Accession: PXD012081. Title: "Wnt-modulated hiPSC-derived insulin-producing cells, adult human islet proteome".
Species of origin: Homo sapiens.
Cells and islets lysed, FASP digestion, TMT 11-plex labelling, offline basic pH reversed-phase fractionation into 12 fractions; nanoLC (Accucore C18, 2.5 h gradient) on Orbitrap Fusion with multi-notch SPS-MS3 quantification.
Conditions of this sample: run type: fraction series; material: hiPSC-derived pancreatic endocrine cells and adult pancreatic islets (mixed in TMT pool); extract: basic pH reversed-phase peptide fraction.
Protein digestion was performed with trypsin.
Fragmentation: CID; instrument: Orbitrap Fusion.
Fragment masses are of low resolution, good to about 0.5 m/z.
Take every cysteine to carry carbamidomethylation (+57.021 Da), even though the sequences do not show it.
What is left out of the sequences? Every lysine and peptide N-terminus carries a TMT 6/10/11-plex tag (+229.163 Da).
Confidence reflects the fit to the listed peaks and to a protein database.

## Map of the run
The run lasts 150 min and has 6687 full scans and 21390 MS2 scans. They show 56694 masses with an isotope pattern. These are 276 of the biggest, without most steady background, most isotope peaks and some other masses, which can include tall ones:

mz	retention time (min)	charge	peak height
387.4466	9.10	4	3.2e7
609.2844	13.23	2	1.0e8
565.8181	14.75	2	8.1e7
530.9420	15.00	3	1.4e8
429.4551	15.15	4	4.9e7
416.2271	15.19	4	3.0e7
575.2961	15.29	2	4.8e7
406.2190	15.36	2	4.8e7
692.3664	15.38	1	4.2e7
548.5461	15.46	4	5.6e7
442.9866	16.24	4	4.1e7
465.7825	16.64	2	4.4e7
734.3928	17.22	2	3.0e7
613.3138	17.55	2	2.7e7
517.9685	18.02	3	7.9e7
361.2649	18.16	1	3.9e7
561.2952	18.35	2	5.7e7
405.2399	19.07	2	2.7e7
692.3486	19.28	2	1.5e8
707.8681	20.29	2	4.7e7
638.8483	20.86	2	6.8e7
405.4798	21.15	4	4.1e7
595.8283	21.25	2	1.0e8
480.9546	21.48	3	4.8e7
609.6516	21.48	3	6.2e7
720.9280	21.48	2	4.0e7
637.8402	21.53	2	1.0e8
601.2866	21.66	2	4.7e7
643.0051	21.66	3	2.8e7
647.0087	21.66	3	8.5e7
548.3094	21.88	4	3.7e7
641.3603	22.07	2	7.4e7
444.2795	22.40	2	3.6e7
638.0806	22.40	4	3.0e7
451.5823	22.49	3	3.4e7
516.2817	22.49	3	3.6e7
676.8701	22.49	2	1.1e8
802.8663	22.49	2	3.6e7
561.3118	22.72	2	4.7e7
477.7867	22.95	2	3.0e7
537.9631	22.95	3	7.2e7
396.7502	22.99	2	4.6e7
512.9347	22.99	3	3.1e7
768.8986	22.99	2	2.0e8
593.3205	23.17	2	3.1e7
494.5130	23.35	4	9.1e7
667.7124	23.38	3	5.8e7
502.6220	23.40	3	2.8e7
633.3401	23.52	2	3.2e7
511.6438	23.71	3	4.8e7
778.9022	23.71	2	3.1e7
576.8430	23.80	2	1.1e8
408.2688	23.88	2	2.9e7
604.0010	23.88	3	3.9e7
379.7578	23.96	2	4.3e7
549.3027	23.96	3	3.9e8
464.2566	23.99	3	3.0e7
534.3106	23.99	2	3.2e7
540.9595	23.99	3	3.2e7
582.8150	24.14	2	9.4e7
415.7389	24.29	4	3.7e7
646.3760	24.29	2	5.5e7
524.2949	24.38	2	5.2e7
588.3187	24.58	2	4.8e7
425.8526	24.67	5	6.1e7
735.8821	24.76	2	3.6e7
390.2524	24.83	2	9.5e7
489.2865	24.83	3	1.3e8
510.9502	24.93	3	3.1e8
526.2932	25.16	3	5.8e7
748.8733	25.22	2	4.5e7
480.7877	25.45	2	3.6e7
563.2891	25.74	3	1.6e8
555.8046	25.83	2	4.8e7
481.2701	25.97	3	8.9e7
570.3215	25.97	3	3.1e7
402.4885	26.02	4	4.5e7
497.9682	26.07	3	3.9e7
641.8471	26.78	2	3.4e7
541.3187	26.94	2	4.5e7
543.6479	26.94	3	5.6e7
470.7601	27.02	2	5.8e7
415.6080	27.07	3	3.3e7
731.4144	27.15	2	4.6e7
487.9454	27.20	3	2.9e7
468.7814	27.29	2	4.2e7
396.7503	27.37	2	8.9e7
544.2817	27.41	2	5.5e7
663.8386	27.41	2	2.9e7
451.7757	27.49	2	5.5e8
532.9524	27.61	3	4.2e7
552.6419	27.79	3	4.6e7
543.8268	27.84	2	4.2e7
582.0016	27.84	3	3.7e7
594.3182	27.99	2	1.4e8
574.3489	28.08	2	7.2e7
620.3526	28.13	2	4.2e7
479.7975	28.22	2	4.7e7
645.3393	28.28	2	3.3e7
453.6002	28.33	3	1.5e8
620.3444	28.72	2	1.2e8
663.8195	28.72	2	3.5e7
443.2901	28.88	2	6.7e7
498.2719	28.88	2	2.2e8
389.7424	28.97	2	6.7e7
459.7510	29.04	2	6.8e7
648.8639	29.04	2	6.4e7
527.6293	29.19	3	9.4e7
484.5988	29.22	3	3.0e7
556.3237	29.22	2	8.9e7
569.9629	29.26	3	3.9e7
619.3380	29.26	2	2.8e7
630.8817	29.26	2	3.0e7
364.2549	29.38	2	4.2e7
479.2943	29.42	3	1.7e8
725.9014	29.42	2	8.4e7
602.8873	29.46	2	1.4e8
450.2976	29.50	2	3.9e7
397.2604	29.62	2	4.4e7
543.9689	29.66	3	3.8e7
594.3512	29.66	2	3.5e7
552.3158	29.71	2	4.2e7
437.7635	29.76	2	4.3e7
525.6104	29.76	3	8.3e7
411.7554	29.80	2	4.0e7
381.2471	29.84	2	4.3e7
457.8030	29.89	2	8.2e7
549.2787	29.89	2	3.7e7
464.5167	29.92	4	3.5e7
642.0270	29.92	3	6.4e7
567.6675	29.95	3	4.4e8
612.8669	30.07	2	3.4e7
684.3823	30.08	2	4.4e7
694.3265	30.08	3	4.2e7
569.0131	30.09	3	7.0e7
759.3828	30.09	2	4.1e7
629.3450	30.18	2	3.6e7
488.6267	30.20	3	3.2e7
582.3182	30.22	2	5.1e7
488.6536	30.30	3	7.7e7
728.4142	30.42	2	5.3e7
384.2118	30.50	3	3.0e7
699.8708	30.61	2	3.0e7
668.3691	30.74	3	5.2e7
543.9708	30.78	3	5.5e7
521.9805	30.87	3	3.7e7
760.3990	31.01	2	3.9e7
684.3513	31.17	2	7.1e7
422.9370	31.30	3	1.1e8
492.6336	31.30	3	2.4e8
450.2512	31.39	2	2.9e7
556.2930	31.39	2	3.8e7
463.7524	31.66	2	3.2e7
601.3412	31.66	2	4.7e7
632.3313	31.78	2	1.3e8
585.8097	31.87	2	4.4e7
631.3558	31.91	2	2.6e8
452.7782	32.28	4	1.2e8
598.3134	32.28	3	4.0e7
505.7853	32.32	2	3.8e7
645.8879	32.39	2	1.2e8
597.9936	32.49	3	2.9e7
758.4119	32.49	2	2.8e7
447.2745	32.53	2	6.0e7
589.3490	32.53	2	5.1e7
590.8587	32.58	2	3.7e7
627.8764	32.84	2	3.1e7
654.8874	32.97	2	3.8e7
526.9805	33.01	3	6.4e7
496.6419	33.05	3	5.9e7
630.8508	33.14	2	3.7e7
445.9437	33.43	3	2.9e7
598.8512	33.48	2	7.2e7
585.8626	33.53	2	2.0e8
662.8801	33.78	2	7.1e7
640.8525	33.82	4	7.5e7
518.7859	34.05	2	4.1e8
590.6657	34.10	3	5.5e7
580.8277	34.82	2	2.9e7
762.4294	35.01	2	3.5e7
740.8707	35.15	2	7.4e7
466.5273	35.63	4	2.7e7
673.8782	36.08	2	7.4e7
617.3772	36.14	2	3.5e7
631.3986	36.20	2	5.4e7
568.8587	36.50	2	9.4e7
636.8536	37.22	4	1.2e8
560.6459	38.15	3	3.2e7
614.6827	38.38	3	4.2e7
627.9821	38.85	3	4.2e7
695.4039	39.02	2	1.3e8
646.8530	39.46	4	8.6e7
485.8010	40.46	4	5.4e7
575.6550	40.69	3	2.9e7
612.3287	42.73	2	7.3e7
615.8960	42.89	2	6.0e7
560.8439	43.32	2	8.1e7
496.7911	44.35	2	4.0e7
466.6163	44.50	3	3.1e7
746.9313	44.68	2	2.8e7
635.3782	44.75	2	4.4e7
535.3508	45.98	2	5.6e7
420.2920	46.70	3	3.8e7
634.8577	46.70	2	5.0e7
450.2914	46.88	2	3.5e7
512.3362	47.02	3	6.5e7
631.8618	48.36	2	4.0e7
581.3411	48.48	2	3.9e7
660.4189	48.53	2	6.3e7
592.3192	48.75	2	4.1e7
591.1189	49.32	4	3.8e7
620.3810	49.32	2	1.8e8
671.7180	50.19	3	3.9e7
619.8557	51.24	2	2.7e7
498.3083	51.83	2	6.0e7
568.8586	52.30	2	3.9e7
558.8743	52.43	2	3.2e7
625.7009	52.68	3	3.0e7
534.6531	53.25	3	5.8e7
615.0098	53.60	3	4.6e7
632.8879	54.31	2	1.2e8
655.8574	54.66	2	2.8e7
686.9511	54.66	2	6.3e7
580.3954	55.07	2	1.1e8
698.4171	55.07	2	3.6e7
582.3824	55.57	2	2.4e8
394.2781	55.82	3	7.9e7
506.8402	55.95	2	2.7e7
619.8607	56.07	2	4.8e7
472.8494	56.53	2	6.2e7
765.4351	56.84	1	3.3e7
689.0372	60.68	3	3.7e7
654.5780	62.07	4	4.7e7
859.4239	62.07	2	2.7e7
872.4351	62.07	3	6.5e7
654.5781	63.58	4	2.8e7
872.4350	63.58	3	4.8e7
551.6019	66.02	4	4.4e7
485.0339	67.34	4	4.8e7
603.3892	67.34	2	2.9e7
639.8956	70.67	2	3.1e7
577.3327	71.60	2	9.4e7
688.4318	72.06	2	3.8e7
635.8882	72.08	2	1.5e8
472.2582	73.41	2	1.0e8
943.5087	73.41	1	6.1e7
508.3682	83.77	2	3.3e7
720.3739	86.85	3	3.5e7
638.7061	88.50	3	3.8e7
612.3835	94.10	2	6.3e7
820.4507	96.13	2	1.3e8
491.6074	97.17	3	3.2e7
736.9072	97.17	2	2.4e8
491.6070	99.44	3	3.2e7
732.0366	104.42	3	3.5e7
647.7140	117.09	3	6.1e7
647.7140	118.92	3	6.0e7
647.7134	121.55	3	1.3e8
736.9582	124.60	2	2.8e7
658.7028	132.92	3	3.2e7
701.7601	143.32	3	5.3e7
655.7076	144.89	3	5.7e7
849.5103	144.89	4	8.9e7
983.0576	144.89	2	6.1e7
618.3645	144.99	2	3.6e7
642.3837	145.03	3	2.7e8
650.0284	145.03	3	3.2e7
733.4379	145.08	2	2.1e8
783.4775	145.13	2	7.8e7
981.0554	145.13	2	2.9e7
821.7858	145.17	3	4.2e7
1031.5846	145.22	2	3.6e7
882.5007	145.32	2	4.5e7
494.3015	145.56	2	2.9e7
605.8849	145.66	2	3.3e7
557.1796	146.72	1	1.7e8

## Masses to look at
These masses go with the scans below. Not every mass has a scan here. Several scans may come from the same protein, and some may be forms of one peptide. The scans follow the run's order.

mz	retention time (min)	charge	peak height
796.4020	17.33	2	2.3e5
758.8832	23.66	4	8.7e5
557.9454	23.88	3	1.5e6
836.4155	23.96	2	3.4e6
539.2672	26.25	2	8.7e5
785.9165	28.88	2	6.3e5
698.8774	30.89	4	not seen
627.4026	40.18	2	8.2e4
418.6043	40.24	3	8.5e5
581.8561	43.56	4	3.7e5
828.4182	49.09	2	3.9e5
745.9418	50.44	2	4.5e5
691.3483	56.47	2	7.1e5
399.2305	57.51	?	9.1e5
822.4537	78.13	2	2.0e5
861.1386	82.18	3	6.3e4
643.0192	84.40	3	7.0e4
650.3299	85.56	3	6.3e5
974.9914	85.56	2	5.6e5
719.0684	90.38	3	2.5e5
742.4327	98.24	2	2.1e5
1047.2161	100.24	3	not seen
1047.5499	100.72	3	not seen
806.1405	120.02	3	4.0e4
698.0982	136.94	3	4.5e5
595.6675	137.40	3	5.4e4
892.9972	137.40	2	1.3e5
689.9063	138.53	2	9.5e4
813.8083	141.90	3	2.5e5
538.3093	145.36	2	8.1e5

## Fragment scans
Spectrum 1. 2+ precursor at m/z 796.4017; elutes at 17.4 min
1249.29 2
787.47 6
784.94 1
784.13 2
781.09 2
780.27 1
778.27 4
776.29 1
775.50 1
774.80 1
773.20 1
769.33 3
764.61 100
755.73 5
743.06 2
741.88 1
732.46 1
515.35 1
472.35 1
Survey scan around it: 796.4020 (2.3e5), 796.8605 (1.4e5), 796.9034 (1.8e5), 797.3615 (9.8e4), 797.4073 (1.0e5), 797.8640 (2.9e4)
Ranking: {"IEETM[Oxidation]NQASPAR": "highly likely"}
Peak annotations:
743.06  y7

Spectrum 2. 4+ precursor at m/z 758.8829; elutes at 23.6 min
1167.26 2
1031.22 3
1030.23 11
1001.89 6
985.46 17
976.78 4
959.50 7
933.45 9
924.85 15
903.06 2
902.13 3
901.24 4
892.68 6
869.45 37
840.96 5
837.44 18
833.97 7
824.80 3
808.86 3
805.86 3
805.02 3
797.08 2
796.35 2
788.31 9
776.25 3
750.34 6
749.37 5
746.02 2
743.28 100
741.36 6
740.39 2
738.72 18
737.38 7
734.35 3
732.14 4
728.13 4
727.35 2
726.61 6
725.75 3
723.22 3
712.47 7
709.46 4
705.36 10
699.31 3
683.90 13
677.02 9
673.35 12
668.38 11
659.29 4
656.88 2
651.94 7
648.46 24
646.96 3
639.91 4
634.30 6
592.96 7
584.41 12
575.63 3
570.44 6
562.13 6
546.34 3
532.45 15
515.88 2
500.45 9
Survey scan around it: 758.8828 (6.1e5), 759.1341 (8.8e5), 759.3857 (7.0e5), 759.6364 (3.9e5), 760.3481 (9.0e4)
Ranking: {"STQIENQHQGAQDTSDLM[Oxidation]SPSKR": "almost certain"}
Peak annotations:
683.90  y10^2
741.36  y11^2
840.96  y13^2
869.45  y14^2
546.34  b3
659.29  b4
788.31  b5
1030.23  b7
584.41  b8^2
648.46  b9^2
677.02  b10^2
985.46  b16^2
532.45  y2 or y7^2
924.85  y15-NH3^2 or y15-H2O^2
933.45  y15^2 or y6-NH3
1031.22  b7 13C

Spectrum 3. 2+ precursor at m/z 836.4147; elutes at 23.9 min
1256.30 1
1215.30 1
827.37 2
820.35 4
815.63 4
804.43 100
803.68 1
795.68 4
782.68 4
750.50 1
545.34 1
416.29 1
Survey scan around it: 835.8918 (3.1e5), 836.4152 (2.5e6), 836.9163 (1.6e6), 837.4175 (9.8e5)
Ranking: {"YTQQTM[Oxidation]EEALGR": "highly likely"}
Peak annotations:
416.29  y4
545.34  y5
750.50  b4
804.43  y7-NH3
827.37  prec-H2O^2

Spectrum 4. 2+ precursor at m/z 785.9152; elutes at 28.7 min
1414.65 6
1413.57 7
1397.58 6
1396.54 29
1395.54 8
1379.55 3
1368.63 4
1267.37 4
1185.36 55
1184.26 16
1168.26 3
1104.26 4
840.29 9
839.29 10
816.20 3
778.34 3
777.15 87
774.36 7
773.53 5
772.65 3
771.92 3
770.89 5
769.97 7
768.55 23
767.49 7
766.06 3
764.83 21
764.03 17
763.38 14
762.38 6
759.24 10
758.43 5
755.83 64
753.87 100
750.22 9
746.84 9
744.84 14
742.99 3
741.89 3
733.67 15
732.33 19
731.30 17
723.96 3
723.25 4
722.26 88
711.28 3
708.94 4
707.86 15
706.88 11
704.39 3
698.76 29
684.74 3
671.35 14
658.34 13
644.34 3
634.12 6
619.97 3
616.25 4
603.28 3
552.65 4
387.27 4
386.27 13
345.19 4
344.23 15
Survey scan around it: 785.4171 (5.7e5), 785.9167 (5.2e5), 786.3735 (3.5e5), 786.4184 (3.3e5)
Ranking: none found

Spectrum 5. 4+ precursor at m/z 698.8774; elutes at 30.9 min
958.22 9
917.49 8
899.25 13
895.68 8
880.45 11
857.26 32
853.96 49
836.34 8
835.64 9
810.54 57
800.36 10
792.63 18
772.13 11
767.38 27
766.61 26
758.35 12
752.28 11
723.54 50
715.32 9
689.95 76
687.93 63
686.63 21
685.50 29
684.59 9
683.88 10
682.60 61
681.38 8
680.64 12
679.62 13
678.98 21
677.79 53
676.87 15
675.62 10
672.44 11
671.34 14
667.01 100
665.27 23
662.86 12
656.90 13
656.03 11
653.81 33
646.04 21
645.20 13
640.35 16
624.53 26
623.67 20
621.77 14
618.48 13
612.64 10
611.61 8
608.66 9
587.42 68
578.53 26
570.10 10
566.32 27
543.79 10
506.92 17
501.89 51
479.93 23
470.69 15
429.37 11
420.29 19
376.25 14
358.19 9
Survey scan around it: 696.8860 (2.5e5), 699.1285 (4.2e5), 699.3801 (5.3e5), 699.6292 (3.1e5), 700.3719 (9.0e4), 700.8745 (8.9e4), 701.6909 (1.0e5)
Ranking: {"NPETSVTQSSSAQDEPATKK": "almost certain"}
Peak annotations:
376.25  y1
501.89  y5^2
687.93  y8^2
723.54  y9^2
810.54  y11^2
853.96  y12^2
671.34  b4
758.35  b5
857.26  b6

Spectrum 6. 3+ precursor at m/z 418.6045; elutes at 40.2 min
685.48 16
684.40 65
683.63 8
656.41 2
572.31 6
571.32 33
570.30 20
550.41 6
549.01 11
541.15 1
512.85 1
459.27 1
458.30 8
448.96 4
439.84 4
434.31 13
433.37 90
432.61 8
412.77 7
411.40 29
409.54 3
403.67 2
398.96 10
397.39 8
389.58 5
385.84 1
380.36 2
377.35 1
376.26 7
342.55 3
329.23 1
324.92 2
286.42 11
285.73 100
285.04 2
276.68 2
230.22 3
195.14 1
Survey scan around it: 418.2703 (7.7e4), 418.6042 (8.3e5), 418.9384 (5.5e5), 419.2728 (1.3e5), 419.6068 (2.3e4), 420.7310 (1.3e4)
Ranking: {"VELIHGK": "almost certain"}
Peak annotations:
376.26  y1
433.37  y2
570.30  y3
285.73  y3^2
398.96  y5^2
329.23  b1
458.30  b2
571.32  b3
684.40  b4
411.40  b5^2
439.84  b6^2
377.35  y1 13C
434.31  y2 13C
459.27  b2 13C
572.31  b3 13C
685.48  b4 13C

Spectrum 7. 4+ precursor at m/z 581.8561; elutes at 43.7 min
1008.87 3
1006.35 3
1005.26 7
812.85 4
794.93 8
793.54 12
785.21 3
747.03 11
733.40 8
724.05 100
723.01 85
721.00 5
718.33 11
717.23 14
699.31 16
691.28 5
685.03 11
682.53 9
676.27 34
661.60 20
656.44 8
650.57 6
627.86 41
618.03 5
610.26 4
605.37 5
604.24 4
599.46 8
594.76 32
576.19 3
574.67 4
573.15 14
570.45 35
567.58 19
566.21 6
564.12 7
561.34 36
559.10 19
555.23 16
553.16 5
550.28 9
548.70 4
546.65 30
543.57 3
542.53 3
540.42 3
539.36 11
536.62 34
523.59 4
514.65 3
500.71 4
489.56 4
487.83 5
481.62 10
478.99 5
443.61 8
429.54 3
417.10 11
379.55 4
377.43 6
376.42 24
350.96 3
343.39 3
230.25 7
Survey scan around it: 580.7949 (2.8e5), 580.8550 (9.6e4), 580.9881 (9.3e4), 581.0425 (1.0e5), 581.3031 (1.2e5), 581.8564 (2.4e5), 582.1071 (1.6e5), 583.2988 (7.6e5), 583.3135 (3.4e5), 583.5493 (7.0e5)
Ranking: {"LKGQADYEEVKK": "almost certain"}
Peak annotations:
376.42  y1
733.40  y2
417.10  y3^2
481.62  y4^2
627.86  y6^2
685.03  y7^2
661.60  y11^3
343.39  b1
536.62  b6^2
618.03  b7^2
747.03  b9^2
682.53  b8^2 or b2-H2O
377.43  y1 13C

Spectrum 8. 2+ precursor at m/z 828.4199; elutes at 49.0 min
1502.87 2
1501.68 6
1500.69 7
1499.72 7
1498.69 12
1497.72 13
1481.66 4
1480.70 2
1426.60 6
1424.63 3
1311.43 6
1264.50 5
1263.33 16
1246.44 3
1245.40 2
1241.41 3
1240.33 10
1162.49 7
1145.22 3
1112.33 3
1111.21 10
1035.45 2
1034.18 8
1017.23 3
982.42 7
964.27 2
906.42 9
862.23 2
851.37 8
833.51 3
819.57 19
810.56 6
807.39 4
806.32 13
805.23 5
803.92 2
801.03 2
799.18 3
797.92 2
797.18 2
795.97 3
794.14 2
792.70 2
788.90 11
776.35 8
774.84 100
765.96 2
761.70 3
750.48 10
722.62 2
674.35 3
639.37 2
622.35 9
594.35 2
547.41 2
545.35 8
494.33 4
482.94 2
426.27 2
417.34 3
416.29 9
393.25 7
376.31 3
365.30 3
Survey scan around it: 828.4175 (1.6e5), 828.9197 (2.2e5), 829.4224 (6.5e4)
Compared with scan 3, this peptide measures about 15.99 Da lighter. Shared peaks include scan 3's b4, y4 and y5.
Ranking: {"YTQQTMEEALGR": "almost certain"}
Peak annotations:
416.29  y4
545.35  y5
674.35  y6
805.23  y7
906.42  y8
1034.18  y9
1162.49  y10
1263.33  y11
393.25  b1
494.33  b2
622.35  b3
750.48  b4
851.37  b5
982.42  b6
1111.21  b7
1240.33  b8
1311.43  b9
1424.63  b10
1481.66  b11
1245.40  y11-H2O
1246.44  y11-NH3
833.51  b5-H2O
365.30  a1
594.35  a3
819.57  prec-H2O^2
417.34  y4 13C
1112.33  b7 13C
1241.41  b8 13C
1264.50  y11 13C

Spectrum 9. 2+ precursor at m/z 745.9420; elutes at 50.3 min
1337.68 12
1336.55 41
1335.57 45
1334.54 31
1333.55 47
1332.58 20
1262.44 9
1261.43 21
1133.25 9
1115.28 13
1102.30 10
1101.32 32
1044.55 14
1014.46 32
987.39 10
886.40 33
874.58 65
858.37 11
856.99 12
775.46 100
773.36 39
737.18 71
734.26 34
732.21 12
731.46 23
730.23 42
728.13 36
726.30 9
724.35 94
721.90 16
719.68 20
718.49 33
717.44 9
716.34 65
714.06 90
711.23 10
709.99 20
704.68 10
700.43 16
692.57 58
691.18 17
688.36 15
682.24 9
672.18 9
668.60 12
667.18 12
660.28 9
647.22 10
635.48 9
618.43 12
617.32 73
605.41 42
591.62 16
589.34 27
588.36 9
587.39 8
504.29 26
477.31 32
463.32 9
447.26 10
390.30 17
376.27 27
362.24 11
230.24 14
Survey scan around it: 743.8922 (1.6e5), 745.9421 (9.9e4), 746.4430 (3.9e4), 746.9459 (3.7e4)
Ranking: {"CGGIVGIQTK": "almost certain"}
Peak annotations:
376.27  y1
477.31  y2
605.41  y3
718.49  y4
775.46  y5
874.58  y6
1044.55  y8
390.30  b1
447.26  b2
504.29  b3
617.32  b4
716.34  b5
773.36  b6
886.40  b7
1014.46  b8
587.39  y3-H2O
588.36  y3-NH3
700.43  y4-H2O
362.24  a1
589.34  a4
688.36  a5
737.18  prec-H2O^2
618.43  b4 13C
717.44  b5 13C
719.68  y4 13C

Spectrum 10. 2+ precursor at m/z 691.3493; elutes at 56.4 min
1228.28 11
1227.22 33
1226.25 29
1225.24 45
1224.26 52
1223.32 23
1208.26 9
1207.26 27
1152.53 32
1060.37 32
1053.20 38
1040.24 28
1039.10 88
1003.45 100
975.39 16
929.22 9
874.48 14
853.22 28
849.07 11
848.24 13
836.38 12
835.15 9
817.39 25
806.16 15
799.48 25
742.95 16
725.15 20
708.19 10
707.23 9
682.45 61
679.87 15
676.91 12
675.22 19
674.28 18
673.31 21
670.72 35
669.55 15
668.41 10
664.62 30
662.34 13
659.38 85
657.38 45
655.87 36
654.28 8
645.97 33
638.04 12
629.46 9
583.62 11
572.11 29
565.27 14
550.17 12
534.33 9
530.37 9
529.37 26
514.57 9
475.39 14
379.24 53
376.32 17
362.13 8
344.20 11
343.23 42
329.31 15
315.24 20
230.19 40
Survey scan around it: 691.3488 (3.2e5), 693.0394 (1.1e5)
Ranking: {"LWQCGEGFR": "almost certain"}
Peak annotations:
379.24  y3
565.27  y5
725.15  y6
853.22  y7
1039.10  y8
343.23  b1
529.37  b2
657.38  b3
817.39  b4
874.48  b5
1003.45  b6
1060.37  b7
362.13  y3-NH3
707.23  y6-H2O
708.19  y6-NH3
836.38  y7-NH3
799.48  b4-H2O
315.24  a1
629.46  a3
682.45  prec-H2O^2
530.37  b2 13C
1040.24  y8 13C

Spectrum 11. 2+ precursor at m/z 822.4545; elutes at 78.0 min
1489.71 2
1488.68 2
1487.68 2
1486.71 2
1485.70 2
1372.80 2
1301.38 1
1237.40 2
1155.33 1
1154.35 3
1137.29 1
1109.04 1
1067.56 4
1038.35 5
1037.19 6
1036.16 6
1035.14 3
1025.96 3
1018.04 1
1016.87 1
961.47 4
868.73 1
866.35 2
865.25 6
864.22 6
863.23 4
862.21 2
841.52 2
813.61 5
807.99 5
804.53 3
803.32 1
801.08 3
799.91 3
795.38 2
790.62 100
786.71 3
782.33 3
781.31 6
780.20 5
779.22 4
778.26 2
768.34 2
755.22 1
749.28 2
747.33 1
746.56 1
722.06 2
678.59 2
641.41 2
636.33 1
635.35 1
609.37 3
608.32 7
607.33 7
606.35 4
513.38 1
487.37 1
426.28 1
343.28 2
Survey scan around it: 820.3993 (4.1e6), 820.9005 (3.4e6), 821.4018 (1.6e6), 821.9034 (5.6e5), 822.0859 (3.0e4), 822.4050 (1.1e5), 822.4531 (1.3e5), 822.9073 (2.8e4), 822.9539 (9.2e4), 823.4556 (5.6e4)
Ranking: {"LM[Oxidation]SPENTLLQPR": "highly likely"}
Peak annotations:
1067.56  y9
813.61  prec-H2O^2

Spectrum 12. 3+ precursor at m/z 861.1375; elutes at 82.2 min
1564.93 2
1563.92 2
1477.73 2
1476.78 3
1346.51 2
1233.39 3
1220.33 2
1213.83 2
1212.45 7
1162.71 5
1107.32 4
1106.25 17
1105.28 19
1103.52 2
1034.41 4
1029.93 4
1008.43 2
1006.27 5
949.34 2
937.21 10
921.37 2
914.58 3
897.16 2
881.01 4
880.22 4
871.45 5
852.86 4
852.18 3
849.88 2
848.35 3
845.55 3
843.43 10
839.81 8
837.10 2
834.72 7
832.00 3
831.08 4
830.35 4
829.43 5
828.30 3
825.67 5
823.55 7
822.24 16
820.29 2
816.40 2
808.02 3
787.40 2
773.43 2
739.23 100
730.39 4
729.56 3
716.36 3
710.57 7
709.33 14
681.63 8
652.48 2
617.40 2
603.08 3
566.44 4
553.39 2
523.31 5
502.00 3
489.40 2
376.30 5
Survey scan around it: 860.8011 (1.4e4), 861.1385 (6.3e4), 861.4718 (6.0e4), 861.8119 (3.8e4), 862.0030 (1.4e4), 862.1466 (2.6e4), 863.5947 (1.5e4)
Ranking: {"GKTQEETEDPSVIGEFK": "almost certain"}
Peak annotations:
376.30  y1
523.31  y2
652.48  y3
709.33  y4
921.37  y6
1105.28  y8
566.44  b6^2
681.63  b8^2
1476.78  b9
739.23  b9^2
831.08  b11^2
937.21  b13^2
1029.93  b15^2
822.24  y5 or b11-H2O^2
1477.73  b9 13C

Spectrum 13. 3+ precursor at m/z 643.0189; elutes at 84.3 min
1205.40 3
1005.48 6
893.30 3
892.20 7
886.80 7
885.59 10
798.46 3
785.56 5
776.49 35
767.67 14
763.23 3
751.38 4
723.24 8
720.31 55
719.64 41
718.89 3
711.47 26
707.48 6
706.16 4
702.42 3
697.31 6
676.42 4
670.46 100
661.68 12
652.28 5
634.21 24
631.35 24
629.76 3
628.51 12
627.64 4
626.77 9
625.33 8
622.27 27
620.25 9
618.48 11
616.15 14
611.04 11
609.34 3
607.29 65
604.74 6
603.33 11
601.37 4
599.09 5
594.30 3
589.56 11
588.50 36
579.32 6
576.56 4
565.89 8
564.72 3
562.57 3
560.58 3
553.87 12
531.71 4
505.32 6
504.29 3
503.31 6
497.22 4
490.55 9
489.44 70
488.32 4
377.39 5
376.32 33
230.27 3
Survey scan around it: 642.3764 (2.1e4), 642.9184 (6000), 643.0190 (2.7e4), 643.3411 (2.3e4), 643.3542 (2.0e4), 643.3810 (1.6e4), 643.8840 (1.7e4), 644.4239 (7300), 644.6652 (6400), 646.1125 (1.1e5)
Ranking: {"TEESSELGNYVIK": "almost certain"}
Peak annotations:
376.32  y1
489.44  y2
588.50  y3
626.77  y9^2
676.42  b4
1005.48  b7
503.31  b7^2
720.31  b11^2
776.49  b12^2
767.67  b12-H2O^2
377.39  y1 13C
490.55  y2 13C
589.56  y3 13C

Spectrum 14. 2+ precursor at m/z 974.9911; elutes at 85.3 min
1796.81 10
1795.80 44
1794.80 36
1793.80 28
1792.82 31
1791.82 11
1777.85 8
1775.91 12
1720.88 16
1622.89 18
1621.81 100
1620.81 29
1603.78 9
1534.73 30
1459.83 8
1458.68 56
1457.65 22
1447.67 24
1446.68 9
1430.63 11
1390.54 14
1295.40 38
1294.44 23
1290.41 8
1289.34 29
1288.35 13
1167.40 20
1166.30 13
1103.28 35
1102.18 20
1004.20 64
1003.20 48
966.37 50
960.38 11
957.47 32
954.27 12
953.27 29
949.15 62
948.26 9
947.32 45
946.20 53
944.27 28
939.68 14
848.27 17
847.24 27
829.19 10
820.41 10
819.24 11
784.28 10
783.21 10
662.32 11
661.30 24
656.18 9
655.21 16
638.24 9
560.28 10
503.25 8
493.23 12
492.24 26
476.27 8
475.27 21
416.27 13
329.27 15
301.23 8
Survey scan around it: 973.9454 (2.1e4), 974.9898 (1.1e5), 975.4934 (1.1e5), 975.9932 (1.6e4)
Ranking: {"VSSGTWVGYQYPGYR": "almost certain"}
Peak annotations:
492.24  y4
655.21  y5
783.21  y6
946.20  y7
1003.20  y8
1102.18  y9
1288.35  y10
1446.68  y12
329.27  b1
416.27  b2
503.25  b3
560.28  b4
661.30  b5
847.24  b6
1166.30  b9
1294.44  b10
1457.65  b11
829.19  b6-H2O
301.23  a1
819.24  a6
662.32  b5 13C
848.27  b6 13C

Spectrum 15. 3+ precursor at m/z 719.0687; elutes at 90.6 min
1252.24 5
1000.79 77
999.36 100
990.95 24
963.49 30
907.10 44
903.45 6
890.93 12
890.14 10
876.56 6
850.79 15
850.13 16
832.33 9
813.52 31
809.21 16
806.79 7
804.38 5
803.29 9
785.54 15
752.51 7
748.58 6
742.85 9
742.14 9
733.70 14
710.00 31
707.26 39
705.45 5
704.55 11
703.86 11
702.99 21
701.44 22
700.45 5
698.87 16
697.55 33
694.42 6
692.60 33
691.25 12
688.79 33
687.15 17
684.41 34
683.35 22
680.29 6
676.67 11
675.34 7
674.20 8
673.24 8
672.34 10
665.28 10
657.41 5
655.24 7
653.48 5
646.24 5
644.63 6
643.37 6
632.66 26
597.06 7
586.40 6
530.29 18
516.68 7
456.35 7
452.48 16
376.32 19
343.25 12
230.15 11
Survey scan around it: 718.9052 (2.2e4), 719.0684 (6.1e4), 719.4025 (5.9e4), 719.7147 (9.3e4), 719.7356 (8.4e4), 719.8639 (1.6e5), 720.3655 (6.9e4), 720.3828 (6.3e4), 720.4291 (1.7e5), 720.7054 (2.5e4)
Ranking: {"LISEMCCEAVKK": "almost certain"}
Peak annotations:
376.32  y1
903.45  y4
452.48  y4^2
597.06  y6^2
742.85  y8^2
806.79  y9^2
850.79  y10^2
907.10  y11^2
343.25  b1
456.35  b2
672.34  b4
803.29  b5
963.49  b6
890.93  b11^2
785.54  b5-H2O
653.48  b9-H2O^2
702.99  b10-H2O^2
733.70  y2 or y8-H2O^2
804.38  b5 13C

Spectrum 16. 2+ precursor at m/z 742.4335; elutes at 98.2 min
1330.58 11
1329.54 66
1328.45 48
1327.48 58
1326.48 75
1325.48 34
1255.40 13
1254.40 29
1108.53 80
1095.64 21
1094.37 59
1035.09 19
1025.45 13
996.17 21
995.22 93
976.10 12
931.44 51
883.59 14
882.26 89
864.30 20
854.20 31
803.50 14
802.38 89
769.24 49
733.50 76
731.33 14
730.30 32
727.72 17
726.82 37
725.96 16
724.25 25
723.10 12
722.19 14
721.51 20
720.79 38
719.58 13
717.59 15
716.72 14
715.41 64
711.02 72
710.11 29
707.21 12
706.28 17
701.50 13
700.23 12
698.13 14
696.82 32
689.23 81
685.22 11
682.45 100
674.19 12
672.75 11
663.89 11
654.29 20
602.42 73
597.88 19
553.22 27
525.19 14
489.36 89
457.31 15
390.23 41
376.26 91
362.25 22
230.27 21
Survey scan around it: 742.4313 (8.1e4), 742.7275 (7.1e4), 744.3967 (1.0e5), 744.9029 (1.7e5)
Ranking: {"CYESLILK": "almost certain"}
Peak annotations:
376.26  y1
489.36  y2
602.42  y3
715.41  y4
802.38  y5
931.44  y6
1094.37  y7
390.23  b1
553.22  b2
682.45  b3
769.24  b4
882.26  b5
995.22  b6
1108.53  b7
864.30  b5-H2O
362.25  a1
525.19  a2
654.29  a3
733.50  prec-H2O^2
803.50  y5 13C
996.17  b6 13C

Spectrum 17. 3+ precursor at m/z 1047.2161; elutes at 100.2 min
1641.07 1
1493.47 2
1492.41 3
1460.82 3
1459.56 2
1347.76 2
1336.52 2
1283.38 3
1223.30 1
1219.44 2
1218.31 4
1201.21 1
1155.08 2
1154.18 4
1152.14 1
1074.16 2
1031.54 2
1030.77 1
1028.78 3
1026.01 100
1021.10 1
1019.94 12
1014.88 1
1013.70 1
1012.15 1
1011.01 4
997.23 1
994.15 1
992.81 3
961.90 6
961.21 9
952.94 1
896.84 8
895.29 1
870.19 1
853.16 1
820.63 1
Ranking: {"TNETGYQEAIVKEPEINTTLQM[Oxidation]R": "highly likely"}
Peak annotations:
1218.31  y10
1283.38  y20^2
896.84  b12^2
961.21  b13^2
1219.44  y10 13C

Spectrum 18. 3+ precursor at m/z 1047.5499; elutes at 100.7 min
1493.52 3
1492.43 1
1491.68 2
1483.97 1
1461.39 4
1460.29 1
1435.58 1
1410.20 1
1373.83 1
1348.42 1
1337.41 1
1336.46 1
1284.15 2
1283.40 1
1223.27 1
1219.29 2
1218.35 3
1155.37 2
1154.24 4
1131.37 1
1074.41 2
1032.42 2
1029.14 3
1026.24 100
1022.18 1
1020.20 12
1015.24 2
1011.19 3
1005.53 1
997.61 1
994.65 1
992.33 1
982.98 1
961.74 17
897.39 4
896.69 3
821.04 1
Ranking: {"TNETGYQEAIVKEPEINTTLQM[Oxidation]R isolated at M+1": "highly likely"}
Peak annotations:
1218.35  y10
897.39  b12^2
961.74  b13^2
1219.29  y10 13C

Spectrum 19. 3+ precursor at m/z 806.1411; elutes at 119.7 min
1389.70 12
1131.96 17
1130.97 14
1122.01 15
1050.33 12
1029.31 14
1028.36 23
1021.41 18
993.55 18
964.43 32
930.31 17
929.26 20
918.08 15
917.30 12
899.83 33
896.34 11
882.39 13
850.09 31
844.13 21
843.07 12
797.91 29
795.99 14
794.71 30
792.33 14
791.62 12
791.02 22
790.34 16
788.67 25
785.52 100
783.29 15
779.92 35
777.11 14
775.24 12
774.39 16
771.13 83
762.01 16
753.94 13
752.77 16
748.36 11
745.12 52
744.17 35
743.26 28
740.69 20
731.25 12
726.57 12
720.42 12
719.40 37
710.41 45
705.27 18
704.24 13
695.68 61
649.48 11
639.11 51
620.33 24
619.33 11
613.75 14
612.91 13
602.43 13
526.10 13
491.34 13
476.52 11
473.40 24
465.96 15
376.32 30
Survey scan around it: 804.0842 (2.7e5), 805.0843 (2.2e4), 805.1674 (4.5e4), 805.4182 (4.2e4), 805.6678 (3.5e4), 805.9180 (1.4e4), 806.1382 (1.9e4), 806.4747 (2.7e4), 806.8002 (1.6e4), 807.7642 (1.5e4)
Ranking: {"DKLNPPTPSIYLENK": "highly likely"}
Peak annotations:
376.32  y1
619.33  y3
695.68  y10^2
744.17  y11^2
612.91  b7^2
705.27  b9^2
843.07  b11^2
899.83  b12^2
964.43  b13^2
1021.41  b14^2
602.43  y3-NH3

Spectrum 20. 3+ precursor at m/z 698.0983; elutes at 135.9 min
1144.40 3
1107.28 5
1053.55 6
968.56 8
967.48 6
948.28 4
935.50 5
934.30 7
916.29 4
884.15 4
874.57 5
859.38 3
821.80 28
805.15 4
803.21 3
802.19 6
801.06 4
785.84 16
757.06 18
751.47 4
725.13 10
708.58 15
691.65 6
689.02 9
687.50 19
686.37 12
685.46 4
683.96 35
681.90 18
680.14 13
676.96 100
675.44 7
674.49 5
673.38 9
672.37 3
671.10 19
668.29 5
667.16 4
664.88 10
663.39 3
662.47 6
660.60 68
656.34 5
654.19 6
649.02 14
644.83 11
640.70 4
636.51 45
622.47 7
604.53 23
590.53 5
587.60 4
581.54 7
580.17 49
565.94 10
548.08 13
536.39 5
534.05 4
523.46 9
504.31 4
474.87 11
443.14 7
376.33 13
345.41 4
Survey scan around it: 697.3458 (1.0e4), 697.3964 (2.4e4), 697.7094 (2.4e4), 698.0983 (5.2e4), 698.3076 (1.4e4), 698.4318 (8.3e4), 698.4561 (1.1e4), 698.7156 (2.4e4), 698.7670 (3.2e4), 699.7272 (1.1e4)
Ranking: {"DKVM[Oxidation]PLIIQGFK": "almost certain"}
Peak annotations:
376.33  y1
523.46  y2
708.58  y4
821.80  y5
874.57  y11^2
345.41  b1
474.87  b4^2
580.17  b6^2
636.51  b7^2
757.06  b9^2
785.84  b10^2
683.96  b8-H2O^2

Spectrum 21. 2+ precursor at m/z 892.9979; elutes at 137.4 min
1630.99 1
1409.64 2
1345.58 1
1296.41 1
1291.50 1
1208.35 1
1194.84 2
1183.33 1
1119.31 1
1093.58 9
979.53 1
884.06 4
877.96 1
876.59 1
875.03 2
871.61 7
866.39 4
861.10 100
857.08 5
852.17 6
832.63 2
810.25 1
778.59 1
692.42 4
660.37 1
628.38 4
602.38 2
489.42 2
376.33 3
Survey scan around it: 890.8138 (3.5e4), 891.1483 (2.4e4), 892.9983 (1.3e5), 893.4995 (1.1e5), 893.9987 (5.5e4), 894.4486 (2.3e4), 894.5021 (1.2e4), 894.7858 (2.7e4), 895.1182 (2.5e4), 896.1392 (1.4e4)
Ranking: {"SIM[Oxidation]DNFTEIIK": "highly likely"}
Peak annotations:
376.33  y1
489.42  y2
602.38  y3
1093.58  y7
692.42  b4
1409.64  b10
884.06  prec-H2O^2

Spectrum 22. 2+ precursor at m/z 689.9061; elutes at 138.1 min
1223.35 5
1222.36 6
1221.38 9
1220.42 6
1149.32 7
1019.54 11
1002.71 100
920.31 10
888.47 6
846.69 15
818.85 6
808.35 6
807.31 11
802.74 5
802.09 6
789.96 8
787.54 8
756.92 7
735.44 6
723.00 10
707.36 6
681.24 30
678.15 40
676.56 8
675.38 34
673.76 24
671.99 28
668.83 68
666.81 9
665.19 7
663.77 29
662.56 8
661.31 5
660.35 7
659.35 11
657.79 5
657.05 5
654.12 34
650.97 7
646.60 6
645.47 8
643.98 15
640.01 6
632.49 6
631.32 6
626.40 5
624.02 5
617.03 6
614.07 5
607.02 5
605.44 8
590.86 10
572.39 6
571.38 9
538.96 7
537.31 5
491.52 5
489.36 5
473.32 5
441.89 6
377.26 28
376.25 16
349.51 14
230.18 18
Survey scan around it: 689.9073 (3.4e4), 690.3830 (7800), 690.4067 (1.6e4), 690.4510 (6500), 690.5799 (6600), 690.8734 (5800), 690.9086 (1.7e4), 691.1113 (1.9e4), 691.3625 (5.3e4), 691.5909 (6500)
Ranking: {"FPGLYIVGQR": "almost certain"}
Peak annotations:
735.44  y6
1002.71  y9
377.26  b1
807.31  b5
920.31  b6
1019.54  b7
888.47  y8-NH3
626.40  b4-H2O
681.24  prec-H2O^2
808.35  b5 13C

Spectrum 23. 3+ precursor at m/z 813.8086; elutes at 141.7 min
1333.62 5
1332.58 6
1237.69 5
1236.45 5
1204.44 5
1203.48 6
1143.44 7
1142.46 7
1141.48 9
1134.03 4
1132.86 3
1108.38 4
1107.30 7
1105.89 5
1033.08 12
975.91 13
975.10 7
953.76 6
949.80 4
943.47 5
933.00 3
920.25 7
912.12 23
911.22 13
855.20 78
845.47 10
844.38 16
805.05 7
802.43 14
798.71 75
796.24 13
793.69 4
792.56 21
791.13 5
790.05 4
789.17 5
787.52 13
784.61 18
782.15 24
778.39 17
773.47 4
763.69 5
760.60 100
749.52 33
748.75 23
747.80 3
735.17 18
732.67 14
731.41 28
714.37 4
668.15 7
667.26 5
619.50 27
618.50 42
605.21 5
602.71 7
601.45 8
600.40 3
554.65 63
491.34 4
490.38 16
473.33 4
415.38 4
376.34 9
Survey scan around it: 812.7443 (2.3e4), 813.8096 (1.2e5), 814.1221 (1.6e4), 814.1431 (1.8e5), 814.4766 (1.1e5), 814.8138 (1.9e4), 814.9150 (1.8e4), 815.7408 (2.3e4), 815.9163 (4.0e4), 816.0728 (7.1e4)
Ranking: {"LKEYDEPYVLLQNK": "almost certain"}
Peak annotations:
376.34  y1
490.38  y2
618.50  y3
731.41  y4
844.38  y5
943.47  y6
415.38  b3^2
554.65  b5^2
748.75  b8^2
798.71  b9^2
855.20  b10^2
975.91  b12^2
473.33  y2-NH3
600.40  y3-H2O
601.45  y3-NH3
491.34  y2 13C
845.47  y5 13C

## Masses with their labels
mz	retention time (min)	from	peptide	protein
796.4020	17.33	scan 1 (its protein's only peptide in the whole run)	IEETM[Oxidation]NQASPAR	CADPS2 (or a close relative) (rests on one peptide)
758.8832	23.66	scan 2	STQIENQHQGAQDTSDLM[Oxidation]SPSKR	INTS10
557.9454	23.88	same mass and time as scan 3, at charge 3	YTQQTM[Oxidation]EEALGR	VWA5A
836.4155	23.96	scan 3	YTQQTM[Oxidation]EEALGR	VWA5A
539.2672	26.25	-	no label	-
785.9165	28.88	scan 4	no label	-
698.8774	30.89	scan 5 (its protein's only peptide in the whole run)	NPETSVTQSSSAQDEPATKK	CWC22 (rests on one peptide)
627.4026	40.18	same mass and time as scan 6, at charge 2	VELIHGK	CKAP5
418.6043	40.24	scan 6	VELIHGK	CKAP5
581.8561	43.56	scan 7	LKGQADYEEVKK	CUX1
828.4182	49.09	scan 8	YTQQTMEEALGR	VWA5A
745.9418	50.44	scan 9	CGGIVGIQTK	GSDME
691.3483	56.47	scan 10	LWQCGEGFR	RRP9
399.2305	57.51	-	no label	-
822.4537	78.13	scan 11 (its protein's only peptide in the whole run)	LM[Oxidation]SPENTLLQPR	DEPTOR (rests on one peptide)
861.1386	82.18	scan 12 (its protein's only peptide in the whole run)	GKTQEETEDPSVIGEFK	DYSF (rests on one peptide)
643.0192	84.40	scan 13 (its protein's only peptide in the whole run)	TEESSELGNYVIK	YEATS2 (rests on one peptide)
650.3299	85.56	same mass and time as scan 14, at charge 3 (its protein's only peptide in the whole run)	VSSGTWVGYQYPGYR	CRYBB1 (rests on one peptide)
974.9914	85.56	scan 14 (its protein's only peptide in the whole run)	VSSGTWVGYQYPGYR	CRYBB1 (rests on one peptide)
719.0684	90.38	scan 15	LISEMCCEAVKK	NOC3L
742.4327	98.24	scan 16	CYESLILK	KDM6A (or a close relative)
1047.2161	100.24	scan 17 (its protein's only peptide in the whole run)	TNETGYQEAIVKEPEINTTLQM[Oxidation]R	MICU2 (rests on one peptide)
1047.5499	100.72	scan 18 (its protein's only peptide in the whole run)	TNETGYQEAIVKEPEINTTLQM[Oxidation]R isolated at M+1	MICU2 (rests on one peptide)
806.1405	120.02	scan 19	DKLNPPTPSIYLENK	KDM6A (or a close relative)
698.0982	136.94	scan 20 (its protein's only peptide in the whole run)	DKVM[Oxidation]PLIIQGFK	SEPHS1 (rests on one peptide)
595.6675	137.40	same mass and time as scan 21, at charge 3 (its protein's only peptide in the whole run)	SIM[Oxidation]DNFTEIIK	MED22 (rests on one peptide)
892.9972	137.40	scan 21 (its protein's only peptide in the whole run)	SIM[Oxidation]DNFTEIIK	MED22 (rests on one peptide)
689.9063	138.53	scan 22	FPGLYIVGQR	ATP8B1
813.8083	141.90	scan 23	LKEYDEPYVLLQNK	ABCC4
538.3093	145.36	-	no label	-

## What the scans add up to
- Scans 16 and 19: 2 peptides of Lysine-specific demethylase 6A (KDM6A, O15550). These scans cover residues 79-86 and 934-948 of its 1401 residues. Each could also come from a close relative.